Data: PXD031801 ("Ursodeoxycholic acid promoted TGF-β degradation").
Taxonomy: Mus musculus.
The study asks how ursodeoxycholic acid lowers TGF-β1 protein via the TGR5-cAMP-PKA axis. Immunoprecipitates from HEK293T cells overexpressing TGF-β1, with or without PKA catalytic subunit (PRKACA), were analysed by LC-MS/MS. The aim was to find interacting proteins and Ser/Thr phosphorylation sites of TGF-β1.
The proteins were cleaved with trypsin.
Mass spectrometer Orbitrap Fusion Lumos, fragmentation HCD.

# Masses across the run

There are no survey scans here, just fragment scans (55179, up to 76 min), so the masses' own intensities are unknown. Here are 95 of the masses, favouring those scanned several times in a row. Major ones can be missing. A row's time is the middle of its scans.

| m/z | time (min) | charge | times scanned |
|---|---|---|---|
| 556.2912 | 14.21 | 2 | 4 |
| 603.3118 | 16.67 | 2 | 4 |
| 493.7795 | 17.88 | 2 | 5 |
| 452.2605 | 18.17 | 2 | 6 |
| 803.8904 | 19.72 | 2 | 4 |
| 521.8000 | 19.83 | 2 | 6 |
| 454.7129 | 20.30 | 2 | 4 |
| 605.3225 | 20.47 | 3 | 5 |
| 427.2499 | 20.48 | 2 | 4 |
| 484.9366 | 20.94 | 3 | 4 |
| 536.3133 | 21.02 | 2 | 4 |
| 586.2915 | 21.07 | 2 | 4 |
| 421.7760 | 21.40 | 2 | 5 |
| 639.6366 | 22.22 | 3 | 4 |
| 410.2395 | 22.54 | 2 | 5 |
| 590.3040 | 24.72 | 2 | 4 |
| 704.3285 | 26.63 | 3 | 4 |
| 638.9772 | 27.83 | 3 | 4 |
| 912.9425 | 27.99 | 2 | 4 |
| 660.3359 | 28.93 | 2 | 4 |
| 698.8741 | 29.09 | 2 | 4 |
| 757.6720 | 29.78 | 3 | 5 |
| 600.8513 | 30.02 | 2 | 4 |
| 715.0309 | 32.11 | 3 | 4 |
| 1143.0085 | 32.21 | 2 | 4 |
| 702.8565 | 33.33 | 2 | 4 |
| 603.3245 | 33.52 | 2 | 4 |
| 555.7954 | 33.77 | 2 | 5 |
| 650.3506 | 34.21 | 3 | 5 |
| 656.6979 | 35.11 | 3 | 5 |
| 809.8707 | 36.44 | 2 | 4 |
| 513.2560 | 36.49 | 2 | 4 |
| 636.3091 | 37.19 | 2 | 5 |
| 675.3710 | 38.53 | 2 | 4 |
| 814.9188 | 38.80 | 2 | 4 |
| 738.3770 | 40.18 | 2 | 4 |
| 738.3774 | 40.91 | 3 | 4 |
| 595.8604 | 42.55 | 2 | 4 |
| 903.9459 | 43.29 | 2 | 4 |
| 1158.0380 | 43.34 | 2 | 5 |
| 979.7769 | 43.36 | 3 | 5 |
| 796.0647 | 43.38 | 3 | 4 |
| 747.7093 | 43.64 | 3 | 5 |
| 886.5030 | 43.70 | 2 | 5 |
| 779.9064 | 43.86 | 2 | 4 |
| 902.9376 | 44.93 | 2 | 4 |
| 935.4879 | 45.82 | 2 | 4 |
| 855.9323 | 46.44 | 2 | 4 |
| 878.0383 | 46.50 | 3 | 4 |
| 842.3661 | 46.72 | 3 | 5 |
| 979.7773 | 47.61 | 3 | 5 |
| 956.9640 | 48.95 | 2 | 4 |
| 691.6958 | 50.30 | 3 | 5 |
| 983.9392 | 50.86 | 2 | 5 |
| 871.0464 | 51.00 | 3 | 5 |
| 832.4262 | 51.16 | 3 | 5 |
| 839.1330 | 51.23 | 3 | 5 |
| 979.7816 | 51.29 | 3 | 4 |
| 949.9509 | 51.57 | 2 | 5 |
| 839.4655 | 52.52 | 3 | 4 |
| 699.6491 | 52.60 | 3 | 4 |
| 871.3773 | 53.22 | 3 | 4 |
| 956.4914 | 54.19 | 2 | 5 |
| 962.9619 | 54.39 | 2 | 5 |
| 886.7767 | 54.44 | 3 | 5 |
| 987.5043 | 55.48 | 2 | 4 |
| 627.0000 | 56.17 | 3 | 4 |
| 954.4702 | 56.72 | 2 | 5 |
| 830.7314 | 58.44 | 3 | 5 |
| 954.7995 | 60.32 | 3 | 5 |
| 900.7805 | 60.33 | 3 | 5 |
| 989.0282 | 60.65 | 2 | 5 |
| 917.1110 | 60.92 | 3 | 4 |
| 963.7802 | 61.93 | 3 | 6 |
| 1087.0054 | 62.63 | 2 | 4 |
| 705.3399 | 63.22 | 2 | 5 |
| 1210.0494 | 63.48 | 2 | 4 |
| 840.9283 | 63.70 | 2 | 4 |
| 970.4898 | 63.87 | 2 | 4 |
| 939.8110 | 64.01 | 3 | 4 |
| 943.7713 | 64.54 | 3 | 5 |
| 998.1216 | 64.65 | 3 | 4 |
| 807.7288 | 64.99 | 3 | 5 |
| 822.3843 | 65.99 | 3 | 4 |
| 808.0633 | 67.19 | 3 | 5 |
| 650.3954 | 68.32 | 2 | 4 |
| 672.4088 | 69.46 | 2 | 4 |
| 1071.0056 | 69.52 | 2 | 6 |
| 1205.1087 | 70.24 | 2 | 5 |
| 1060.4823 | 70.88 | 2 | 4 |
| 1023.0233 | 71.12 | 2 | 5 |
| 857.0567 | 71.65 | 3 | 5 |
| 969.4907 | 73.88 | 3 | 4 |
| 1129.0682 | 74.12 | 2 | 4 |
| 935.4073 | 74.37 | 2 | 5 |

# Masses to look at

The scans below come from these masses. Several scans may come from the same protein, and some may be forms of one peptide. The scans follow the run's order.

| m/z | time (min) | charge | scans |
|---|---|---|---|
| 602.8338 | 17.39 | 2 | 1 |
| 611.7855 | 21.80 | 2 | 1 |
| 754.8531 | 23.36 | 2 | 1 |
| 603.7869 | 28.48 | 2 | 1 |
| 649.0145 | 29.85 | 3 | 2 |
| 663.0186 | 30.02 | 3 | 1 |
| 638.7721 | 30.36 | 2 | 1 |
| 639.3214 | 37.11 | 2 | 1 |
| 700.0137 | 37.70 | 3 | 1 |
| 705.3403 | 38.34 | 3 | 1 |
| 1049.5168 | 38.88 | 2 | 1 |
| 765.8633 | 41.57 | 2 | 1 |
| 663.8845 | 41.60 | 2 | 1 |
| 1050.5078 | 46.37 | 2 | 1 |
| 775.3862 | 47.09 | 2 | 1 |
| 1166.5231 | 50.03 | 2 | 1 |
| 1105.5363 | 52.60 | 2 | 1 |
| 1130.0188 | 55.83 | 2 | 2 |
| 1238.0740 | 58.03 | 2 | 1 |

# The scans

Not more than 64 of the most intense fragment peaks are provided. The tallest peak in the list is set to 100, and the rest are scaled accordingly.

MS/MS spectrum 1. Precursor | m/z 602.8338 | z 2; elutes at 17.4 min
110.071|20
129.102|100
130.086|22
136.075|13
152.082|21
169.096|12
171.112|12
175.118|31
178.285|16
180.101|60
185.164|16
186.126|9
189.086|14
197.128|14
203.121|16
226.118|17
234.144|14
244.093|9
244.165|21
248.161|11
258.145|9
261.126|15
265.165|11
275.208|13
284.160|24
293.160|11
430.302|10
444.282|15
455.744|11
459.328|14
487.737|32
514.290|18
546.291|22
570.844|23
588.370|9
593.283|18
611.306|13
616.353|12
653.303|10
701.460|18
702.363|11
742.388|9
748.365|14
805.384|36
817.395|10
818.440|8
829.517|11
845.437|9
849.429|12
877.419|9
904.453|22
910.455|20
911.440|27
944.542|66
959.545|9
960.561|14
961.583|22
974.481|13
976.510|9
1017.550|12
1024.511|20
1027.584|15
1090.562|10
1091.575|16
Plausible peptides:
* LM(+15.99)DQLEALKK [0.99]
Source protein: Vacuolar protein sorting-associated protein VTA1 homolog (Vta1, Q9CR26)
Interpreted peaks:
y1-H2O 129.102
y1-NH3 130.086
b2-CH4SO 197.128
b2 261.126
y2 275.208
y4 459.328
y9-CH4SO++ 514.290
y9++ 546.291
y5 588.370
y6 701.460
y7 829.517
y8 944.542
y9-CH4SO 1027.584
y9 1091.575

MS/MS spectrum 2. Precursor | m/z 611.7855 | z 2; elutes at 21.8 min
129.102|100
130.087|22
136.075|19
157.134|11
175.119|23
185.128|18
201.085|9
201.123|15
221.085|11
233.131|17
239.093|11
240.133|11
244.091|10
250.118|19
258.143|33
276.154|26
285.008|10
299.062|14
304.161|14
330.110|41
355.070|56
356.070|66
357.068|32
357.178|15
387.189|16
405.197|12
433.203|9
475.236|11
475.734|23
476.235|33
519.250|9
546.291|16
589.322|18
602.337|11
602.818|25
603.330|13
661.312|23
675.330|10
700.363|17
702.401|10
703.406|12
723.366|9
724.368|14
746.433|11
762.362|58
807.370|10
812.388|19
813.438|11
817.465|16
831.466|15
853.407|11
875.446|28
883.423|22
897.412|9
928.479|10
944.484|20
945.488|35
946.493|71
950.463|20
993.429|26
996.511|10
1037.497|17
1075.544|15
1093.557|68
Plausible peptides:
* EAM(+15.99)ITDLEER [0.99]
Interpreted peaks:
y1 175.119
b2 201.085
y2 304.161
b3-H2O 330.110
y3 433.203
y4 546.291
y5 661.312
y6 762.362
y7 875.446

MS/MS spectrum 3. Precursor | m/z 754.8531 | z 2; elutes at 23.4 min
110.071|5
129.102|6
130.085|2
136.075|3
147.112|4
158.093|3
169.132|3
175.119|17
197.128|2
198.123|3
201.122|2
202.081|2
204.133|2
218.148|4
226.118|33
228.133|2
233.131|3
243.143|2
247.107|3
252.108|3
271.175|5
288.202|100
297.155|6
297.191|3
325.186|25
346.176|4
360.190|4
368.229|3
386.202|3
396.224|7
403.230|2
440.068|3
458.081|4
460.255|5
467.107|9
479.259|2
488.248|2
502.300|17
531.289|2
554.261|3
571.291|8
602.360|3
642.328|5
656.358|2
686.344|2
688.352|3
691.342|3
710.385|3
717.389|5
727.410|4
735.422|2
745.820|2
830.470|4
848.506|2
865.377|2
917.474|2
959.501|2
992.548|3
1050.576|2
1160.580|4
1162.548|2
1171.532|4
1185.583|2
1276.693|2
Plausible peptides:
* SGGM(+15.99)SNELN(+0.98)NIISR [0.85]
* something else [0.15]
Source protein: ATP-citrate synthase (Acly, Q91V92)
Interpreted peaks:
y1-NH3 158.093
y1 175.119
b3 202.081
y5 602.360
y6 717.389
y7 830.470
y8 959.501
y10 1160.580

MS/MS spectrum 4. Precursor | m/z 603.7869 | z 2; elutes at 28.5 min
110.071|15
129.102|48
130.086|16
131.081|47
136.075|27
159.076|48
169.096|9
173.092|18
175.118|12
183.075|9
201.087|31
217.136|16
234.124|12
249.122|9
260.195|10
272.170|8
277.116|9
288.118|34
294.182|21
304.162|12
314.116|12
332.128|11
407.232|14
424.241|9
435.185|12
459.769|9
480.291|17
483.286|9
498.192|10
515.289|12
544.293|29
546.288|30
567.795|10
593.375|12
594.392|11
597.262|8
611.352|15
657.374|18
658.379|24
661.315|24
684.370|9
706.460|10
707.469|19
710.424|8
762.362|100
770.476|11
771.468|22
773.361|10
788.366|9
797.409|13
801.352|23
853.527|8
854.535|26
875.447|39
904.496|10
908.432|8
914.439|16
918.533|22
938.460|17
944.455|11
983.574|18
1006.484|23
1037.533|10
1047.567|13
Relative to scan 2, the neutral mass is about 16.00 Da lighter. Shared peaks include that scan's b2, y1, y2, y4, y5, y6 and y7.
Plausible peptides:
* EAMITDLEER [0.99]
Interpreted peaks:
a2 173.092
y1 175.118
b2-H2O 183.075
b2 201.087
y2 304.162
b3-H2O 314.116
b3 332.128
y4 546.288
y5 661.315
y6 762.362
y7 875.447
y8 1006.484

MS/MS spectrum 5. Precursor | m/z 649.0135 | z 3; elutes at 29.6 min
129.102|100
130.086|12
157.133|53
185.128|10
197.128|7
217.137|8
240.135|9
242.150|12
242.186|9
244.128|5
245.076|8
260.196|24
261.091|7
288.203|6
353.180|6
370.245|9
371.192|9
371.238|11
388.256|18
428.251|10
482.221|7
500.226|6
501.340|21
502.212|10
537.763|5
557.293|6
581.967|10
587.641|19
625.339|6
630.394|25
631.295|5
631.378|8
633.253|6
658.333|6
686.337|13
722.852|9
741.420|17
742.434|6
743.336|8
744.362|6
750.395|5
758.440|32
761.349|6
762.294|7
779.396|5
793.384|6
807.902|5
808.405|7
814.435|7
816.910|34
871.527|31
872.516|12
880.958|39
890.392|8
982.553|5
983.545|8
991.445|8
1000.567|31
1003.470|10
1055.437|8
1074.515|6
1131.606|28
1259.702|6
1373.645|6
Plausible peptides:
* ALKDEEKMELQEIQLK [0.99]
Source protein: Tropomyosin alpha-3 chain (Tpm3, P21107)
Interpreted peaks:
y1-H2O 129.102
y1-NH3 130.086
a2 157.133
b2 185.128
internal-LQ 242.150
y2-H2O 242.186
internal-KD 244.128
internal-DE 245.076
y2 260.196
internal-ME 261.091
internal-ELQ-H2O 353.180
y3-H2O 370.245
internal-ELQ 371.192
y3 388.256
b4 428.251
y4 501.340
internal-KDEE 502.212
b9++ 537.763
b5 557.293
y14+++ 587.641
y15+++ 625.339
b11++ 658.333
b6 686.337
b12++ 722.852
y6-NH3 741.420
y12-H2O++ 750.395
y6 758.440
b13++ 779.396
y13-H2O++ 807.902
y13-NH3++ 808.405
b7 814.435
y13++ 816.910
y7 871.527
y14++ 880.958
y8-H2O 982.553
y8-NH3 983.545
y8 1000.567
b9 1074.515
y9 1131.606
y10 1259.702

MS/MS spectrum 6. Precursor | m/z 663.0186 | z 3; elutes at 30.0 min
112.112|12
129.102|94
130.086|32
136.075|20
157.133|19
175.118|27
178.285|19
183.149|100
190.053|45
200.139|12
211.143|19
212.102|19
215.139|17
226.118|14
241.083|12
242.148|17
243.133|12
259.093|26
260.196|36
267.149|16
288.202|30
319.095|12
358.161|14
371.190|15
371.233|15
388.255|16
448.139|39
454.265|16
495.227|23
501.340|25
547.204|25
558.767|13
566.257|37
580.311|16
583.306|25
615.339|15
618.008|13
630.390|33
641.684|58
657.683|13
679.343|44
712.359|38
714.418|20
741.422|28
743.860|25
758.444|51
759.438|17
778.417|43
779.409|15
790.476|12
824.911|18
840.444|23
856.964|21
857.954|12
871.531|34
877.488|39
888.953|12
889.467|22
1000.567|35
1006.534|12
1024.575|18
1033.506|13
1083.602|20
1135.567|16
Relative to scan 5, this peptide measures about 42.02 Da heavier. Shared peaks include scan 5's y2, y3, y4, y6, y7 and y8. Moved by the same mass, divided by the ion's charge: scan 5's b9++ to 558.767, b11++ to 679.343, b12++ to 743.860.
Plausible peptides:
* (+26.02)-ALKDEEKM(+15.99)ELQEIQLK [0.85]
* something else [0.15]
Source protein: Tropomyosin alpha-3 chain (Tpm3, P21107)
Interpreted peaks:
y1-H2O 129.102
y1-NH3 130.086
a2 183.149
b2 211.143
y2 260.196
internal-ELQ 371.190
y3-NH3 371.233
y3 388.255
b4 454.265
y4 501.340
b9++ 558.767
b5 583.306
y5 630.390
p-CH4SO+++ 641.684
b11++ 679.343
b6 712.359
y6-NH3 741.422
b12++ 743.860
y6 758.444
y13++ 824.911
b7 840.444
y14-CH4SO++ 856.964
y7 871.531
y14++ 888.953
y8 1000.567
y9-CH4SO 1083.602

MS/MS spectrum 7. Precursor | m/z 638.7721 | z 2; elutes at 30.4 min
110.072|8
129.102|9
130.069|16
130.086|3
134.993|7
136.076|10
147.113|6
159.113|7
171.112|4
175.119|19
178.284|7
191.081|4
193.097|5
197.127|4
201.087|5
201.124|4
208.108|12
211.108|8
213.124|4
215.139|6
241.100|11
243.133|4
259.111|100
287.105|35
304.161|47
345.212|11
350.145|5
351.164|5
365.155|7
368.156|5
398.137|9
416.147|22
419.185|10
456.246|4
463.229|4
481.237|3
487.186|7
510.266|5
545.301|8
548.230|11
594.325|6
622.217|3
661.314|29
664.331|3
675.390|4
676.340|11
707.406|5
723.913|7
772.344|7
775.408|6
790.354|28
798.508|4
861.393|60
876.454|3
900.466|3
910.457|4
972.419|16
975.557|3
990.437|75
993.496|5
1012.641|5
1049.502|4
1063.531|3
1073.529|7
Plausible peptides:
* (+26.02)-EMEAELEDER [0.90]
Interpreted peaks:
y1 175.119
internal-EA 201.087
internal-EL-CO 215.139
internal-EL 243.133
a2 259.111
b2 287.105
y2 304.161
b3-H2O 398.137
b3 416.147
y3 419.185
b4 487.186
y4 548.230
y5 661.314
y6-H2O 772.344
y6 790.354
y7 861.393
y8-H2O 972.419
y8 990.437

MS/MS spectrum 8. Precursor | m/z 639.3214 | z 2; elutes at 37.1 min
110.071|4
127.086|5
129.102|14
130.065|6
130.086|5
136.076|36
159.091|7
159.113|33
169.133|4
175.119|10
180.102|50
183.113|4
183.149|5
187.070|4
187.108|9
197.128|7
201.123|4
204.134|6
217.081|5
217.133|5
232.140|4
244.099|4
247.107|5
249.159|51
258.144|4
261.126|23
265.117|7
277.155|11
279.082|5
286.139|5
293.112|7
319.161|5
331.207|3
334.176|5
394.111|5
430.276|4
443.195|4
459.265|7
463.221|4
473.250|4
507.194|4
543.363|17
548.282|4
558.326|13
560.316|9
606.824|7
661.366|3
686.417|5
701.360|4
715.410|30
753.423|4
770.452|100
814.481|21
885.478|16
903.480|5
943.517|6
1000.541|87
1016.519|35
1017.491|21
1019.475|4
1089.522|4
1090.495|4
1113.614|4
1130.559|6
Plausible peptides:
* YNGEVGDIVVGR [0.90]
Source protein: Exosome complex component RRP4 (Exosc2, Q8VBV3)
Interpreted peaks:
immonium Y 136.076
y1 175.119
y2 232.140
internal-GEV 286.139
y3 331.207
y4 430.276
y5 543.363
y7 715.410
y8 814.481
y9 943.517
y10 1000.541

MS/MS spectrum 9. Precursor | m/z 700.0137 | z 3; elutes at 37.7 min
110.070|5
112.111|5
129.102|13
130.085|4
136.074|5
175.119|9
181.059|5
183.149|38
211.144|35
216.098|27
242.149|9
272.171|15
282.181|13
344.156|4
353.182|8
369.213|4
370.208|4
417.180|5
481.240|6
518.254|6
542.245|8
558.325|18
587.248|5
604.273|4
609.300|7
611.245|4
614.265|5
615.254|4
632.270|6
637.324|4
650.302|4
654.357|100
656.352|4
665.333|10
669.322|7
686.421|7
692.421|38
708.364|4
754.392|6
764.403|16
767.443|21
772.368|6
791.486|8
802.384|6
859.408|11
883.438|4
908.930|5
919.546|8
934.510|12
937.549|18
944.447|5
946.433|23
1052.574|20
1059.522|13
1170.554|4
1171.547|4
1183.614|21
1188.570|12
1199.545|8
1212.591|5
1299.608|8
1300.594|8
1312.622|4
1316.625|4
Plausible peptides:
* (+26.02)-LAASGEGGLQELSGHFENQK [0.85]
* something else [0.15]
Interpreted peaks:
immonium H 110.070
a1 112.111
y1-H2O 129.102
y1-NH3 130.085
a2 183.149
b2 211.144
internal-ASG 216.098
b3 282.181
b4 369.213
y4 518.254
y11-NH3++ 650.302
y5 665.333
b8 669.322
b9-H2O 764.403
y14++ 772.368
y6 802.384
y7 859.408
y17++ 908.930
y18++ 944.447
y8 946.433
y9 1059.522
y10-H2O 1170.554
y10-NH3 1171.547
y10 1188.570
y11-NH3 1299.608
y11 1316.625

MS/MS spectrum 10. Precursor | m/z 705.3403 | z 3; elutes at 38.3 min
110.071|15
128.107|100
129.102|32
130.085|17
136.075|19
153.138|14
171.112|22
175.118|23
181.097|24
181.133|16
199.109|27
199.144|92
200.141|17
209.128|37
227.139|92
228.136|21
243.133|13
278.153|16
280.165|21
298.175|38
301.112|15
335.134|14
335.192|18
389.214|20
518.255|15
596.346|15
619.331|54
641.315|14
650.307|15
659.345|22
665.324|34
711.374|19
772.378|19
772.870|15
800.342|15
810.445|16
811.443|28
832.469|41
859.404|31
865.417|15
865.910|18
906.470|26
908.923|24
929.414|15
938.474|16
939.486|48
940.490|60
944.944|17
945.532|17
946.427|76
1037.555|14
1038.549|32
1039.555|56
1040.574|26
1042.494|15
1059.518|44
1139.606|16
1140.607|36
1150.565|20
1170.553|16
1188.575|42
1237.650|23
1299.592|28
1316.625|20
Against scan 9, this peptide measures about 15.98 Da heavier. The peaks in common include that scan's y5, y7, y8, y9, y10, y11, y14++ and y17++.
Plausible peptides:
* (+42.01)-LAASGEGGLQELSGHFENQK [0.80]
* something else [0.20]
Interpreted peaks:
immonium H 110.071
a1 128.107
y1-H2O 129.102
y1-NH3 130.085
internal-GL 171.112
a2 199.144
b2-H2O 209.128
b2 227.139
internal-EL 243.133
b3-H2O 280.165
b3 298.175
internal-GEGG 301.112
y3 389.214
y4 518.255
y11-NH3++ 650.307
y5 665.324
y14++ 772.378
y7 859.404
y16++ 865.417
y16++ iso1 865.910
y17++ 908.923
y8-NH3 929.414
y8 946.427
y9-NH3 1042.494
y9 1059.518
b12-H2O 1150.565
y10-H2O 1170.553
y10 1188.575
y11-NH3 1299.592
y11 1316.625

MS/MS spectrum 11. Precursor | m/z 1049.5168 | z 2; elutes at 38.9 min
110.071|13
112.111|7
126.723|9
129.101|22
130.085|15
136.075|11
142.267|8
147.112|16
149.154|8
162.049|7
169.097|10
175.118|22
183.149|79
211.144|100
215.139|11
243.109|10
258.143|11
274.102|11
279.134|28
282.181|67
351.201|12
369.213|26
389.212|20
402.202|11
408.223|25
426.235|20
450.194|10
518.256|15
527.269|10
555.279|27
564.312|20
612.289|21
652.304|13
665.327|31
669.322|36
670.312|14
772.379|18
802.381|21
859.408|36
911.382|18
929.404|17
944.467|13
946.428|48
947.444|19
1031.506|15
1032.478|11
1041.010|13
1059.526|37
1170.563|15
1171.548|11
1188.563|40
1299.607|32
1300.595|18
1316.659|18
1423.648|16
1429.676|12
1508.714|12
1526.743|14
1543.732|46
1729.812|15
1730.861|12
Same neutral mass as scan 9, in a different charge state. Recurring here: that scan's y4, y5, y6, y7, y8, y9, y10 and y14++.
Plausible peptides:
* (+26.02)-LAASGEGGLQELSGHFENQK [0.90]
Interpreted peaks:
immonium H 110.071
a1 112.111
y1-H2O 129.101
y1-NH3 130.085
y1 147.112
a2 183.149
b2 211.144
internal-NQ 243.109
y2-NH3 258.143
internal-SGE 274.102
b3 282.181
b4-H2O 351.201
b4 369.213
y3 389.212
b5-H2O 408.223
b5 426.235
y4 518.256
b6 555.279
b7 612.289
y5 665.327
b8 669.322
y14++ 772.379
y6 802.381
y7 859.408
y8-NH3 929.404
y8 946.428
p-NH3++ 1041.010
y9 1059.526
y10-H2O 1170.563
y10-NH3 1171.548
y10 1188.563
y11-NH3 1299.607
y14-NH3 1526.743
y14 1543.732
y16 1729.812

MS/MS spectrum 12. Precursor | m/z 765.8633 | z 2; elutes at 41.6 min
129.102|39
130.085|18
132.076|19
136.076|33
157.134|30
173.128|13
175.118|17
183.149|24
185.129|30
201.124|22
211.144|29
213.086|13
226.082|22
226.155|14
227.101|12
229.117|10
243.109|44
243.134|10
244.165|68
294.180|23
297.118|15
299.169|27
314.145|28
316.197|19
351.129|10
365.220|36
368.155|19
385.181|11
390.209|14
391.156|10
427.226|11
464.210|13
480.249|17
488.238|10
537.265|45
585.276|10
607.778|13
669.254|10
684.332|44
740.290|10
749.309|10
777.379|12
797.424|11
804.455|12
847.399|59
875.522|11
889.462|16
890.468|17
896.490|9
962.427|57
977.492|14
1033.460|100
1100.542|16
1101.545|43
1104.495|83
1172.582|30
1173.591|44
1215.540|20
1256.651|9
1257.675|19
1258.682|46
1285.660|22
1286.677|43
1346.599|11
Plausible peptides:
* LANQAADYFGDAFK [0.99]
Interpreted peaks:
y1-H2O 129.102
y1-NH3 130.085
immonium Y 136.076
a2 157.134
b2 185.129
internal-NQ 243.109
y2 294.180
b3 299.169
internal-ANQ 314.145
y3 365.220
internal-ANQA 385.181
b4 427.226
y4 480.249
y5 537.265
y11-H2O++ 607.778
b7 684.332
b8 847.399
y8 962.427
y9 1033.460
y10 1104.495
y11-NH3 1215.540
y12 1346.599

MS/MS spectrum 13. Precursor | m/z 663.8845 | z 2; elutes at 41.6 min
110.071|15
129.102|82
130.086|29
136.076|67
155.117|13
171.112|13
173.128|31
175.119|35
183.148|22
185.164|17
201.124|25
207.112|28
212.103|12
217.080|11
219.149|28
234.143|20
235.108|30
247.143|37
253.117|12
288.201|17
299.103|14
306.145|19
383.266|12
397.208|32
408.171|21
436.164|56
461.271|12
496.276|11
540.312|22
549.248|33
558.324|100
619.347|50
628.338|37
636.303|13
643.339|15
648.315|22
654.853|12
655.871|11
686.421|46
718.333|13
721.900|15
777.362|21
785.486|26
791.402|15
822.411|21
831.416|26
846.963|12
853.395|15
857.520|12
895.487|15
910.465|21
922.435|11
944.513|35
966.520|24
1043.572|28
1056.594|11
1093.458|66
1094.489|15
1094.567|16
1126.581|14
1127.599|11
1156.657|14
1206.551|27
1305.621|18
Plausible peptides:
* (+42.01)-KLVIIEGDLER [0.30]
* K(+42.01)LVIIEGDLER [0.10]
* something else [0.60]
Source protein: Tropomyosin alpha-3 chain (Tpm3, P21107), if the peptide is right
Interpreted peaks (best match):
b1 171.112
y1 175.119
b3 383.266
y6 718.333
y7 831.416
y8 944.513
y9 1043.572
y10 1156.657

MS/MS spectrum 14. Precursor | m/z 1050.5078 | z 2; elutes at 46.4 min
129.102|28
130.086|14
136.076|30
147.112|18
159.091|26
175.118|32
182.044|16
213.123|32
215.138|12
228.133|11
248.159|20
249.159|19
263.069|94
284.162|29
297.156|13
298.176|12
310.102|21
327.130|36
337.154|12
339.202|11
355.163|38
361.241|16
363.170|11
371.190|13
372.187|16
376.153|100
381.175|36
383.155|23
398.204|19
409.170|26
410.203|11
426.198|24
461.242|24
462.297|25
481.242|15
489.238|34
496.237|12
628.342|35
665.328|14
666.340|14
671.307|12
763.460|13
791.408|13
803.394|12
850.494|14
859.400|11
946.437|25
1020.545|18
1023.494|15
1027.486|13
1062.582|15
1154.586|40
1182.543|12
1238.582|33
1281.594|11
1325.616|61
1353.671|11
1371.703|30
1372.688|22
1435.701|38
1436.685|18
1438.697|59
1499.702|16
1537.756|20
Plausible peptides:
* (+27.99)-LAASGEGGLQELSGHFENQK [0.35]
* something else [0.65]
Interpreted peaks:
y1-H2O 129.102
y1-NH3 130.086
y1 147.112
b2 213.123
b3 284.162
b4 371.190
y3-NH3 372.187
b5-H2O 410.203
y5 665.328
b8 671.307
y7 859.400
y8 946.437
b11-H2O 1023.494
b12 1154.586
b14-NH3 1281.594
b15 1435.701

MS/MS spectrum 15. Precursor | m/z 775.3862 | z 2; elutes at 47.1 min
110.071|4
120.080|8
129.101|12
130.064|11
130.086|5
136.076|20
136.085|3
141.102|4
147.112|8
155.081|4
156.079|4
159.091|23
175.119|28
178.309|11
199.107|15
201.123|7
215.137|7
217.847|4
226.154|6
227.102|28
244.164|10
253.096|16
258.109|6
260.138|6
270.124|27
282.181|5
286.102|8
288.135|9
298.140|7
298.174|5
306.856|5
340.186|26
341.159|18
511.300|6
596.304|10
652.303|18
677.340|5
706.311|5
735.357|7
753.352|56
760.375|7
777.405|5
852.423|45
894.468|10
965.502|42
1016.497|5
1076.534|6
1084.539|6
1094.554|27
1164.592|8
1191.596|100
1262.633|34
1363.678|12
Plausible peptides:
* WTAPELVTSFQDR [0.99]
Interpreted peaks:
immonium F 120.080
immonium W 159.091
y1 175.119
internal-PE-CO 199.107
internal-VT 201.123
internal-PE 227.102
a2 260.138
b2-H2O 270.124
b2 288.135
internal-APE 298.140
internal-PEL 340.186
b3-H2O 341.159
y10++ 596.304
y5 652.303
y6 753.352
y7 852.423
y8 965.502
y9-H2O 1076.534
y9 1094.554
y10 1191.596
y11 1262.633
y12 1363.678

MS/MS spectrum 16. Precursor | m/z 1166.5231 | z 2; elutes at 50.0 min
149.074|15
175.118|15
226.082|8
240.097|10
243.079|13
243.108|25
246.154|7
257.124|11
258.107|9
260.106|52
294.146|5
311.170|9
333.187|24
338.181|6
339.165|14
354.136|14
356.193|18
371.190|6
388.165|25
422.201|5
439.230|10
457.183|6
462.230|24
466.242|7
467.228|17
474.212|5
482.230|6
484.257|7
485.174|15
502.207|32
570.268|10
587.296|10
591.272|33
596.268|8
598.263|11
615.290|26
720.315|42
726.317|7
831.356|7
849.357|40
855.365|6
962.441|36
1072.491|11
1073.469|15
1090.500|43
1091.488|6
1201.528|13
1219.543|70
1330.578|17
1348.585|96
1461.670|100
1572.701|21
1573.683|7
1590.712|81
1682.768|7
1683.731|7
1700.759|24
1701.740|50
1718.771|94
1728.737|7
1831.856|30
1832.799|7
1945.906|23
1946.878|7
Plausible peptides:
* QEELMQ(+0.98)QYLKEQESYDNR [0.25]
* QEELMQQYLKEQESYDN(+0.98)R [0.10]
* QEELMQQ(+0.98)YLKEQESYDNR [0.05]
* something else [0.60]
Source protein: Corepressor interacting with RBPJ 1 (Cir1, Q9DA19), if the peptide is right
Interpreted peaks (best match):
y1 175.118
b2-H2O 240.097
b2 258.107
b4-H2O 482.230
b13-NH3++ 831.356
y12 1572.701
y13-H2O 1683.731
y13 1701.740
y14 1832.799
y15 1945.906

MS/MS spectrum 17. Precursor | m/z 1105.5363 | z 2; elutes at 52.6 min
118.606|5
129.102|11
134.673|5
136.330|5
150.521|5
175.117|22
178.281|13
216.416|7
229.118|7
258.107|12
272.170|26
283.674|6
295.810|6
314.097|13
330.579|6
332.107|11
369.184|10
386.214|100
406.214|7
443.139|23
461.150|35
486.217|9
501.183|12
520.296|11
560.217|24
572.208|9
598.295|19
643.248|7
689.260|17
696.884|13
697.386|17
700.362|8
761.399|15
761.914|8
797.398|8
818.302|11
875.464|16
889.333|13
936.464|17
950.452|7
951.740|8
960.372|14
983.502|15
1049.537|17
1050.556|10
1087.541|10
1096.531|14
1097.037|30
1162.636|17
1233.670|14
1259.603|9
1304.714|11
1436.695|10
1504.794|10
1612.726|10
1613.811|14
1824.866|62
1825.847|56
Plausible peptides:
* (+27.99)-SESEVEEAAAIIAQRPDNPR [0.85]
* S(+27.99)ESEVEEAAAIIAQRPDNPR [0.05]
Interpreted peaks (best match):
y1 175.117
internal-EV 229.118
y2 272.170
b3-H2O 314.097
b3 332.107
y3-NH3 369.184
y3 386.214
b4-H2O 443.139
b4 461.150
b5 560.217
y5 598.295
b6 689.260
y13++ 696.884
y13++ iso1 697.386
y14++ 761.399
b7 818.302
y16++ 875.464
b8 889.333
y8-NH3 936.464
b9 960.372
y18++ 983.502
y9-NH3 1049.537
p-H2O++ 1096.531
p-NH3++ 1097.037
y10-NH3 1162.636
y11-NH3 1233.670
y12-NH3 1304.714
y14-NH3 1504.794
b17 1824.866

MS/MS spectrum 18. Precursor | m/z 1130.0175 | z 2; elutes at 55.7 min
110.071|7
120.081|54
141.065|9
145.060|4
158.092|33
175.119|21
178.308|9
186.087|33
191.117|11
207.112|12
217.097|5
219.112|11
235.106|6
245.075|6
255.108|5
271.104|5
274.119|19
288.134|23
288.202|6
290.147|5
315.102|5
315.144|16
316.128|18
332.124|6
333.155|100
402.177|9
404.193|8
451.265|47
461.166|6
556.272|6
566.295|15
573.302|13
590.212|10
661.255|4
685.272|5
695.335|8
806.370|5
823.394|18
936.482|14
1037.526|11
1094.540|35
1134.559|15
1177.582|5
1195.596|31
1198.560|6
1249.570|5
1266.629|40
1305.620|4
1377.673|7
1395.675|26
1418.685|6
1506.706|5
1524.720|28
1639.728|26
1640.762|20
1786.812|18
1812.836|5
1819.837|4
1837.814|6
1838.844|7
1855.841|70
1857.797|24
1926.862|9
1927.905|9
Plausible peptides: no confident match

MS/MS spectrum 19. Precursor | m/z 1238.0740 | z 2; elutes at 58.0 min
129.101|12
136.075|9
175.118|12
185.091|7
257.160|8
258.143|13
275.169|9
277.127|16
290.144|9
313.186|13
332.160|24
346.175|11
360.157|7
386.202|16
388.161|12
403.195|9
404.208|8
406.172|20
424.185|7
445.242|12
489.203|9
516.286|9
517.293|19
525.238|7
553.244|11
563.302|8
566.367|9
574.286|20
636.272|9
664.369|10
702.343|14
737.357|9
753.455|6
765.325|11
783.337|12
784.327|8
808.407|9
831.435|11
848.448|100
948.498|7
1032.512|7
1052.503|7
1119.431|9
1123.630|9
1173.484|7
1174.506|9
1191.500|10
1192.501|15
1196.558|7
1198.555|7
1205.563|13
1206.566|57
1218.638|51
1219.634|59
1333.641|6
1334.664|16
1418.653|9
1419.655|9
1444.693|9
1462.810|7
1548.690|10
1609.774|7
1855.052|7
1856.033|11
Plausible peptides:
* KQEELM(+15.99)QQYLKEQESYDNR [0.90]
Source protein: Corepressor interacting with RBPJ 1 (Cir1, Q9DA19)
Interpreted peaks:
immonium Y 136.075
y1 175.118
b2 257.160
b3 386.202
y5-H2O 636.272
y6-H2O 765.325
y6 783.337

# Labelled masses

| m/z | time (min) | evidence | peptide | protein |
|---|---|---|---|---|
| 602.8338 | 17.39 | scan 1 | LM(+15.99)DQLEALKK | Vta1 |
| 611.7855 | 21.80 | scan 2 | EAM(+15.99)ITDLEER | - |
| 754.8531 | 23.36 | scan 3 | SGGM(+15.99)SNELN(+0.98)NIISR | Acly |
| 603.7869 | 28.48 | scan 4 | EAMITDLEER | - |
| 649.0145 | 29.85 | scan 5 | ALKDEEKMELQEIQLK | Tpm3 |
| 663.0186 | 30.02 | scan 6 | (+26.02)-ALKDEEKM(+15.99)ELQEIQLK | Tpm3 |
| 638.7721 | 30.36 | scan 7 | (+26.02)-EMEAELEDER | - |
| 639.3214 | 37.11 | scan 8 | YNGEVGDIVVGR | Exosc2 |
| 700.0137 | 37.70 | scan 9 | (+26.02)-LAASGEGGLQELSGHFENQK | - |
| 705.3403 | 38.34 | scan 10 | (+42.01)-LAASGEGGLQELSGHFENQK (uncertain) | - |
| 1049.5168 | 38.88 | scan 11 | (+26.02)-LAASGEGGLQELSGHFENQK | - |
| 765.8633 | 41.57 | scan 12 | LANQAADYFGDAFK | - |
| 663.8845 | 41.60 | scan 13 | (+42.01)-KLVIIEGDLER (only a guess) | Tpm3, if the peptide is right |
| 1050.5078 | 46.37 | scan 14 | (+27.99)-LAASGEGGLQELSGHFENQK (only a guess) | - |
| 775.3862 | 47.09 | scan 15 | WTAPELVTSFQDR | - |
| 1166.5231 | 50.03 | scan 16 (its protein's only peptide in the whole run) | QEELMQ(+0.98)QYLKEQESYDNR (only a guess) | Cir1, if the peptide is right (rests on one peptide) |
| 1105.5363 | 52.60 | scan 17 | (+27.99)-SESEVEEAAAIIAQRPDNPR (site uncertain) | - |
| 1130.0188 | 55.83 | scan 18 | unlabelled | - |
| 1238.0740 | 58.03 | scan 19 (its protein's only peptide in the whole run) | KQEELM(+15.99)QQYLKEQESYDNR | Cir1 (rests on one peptide) |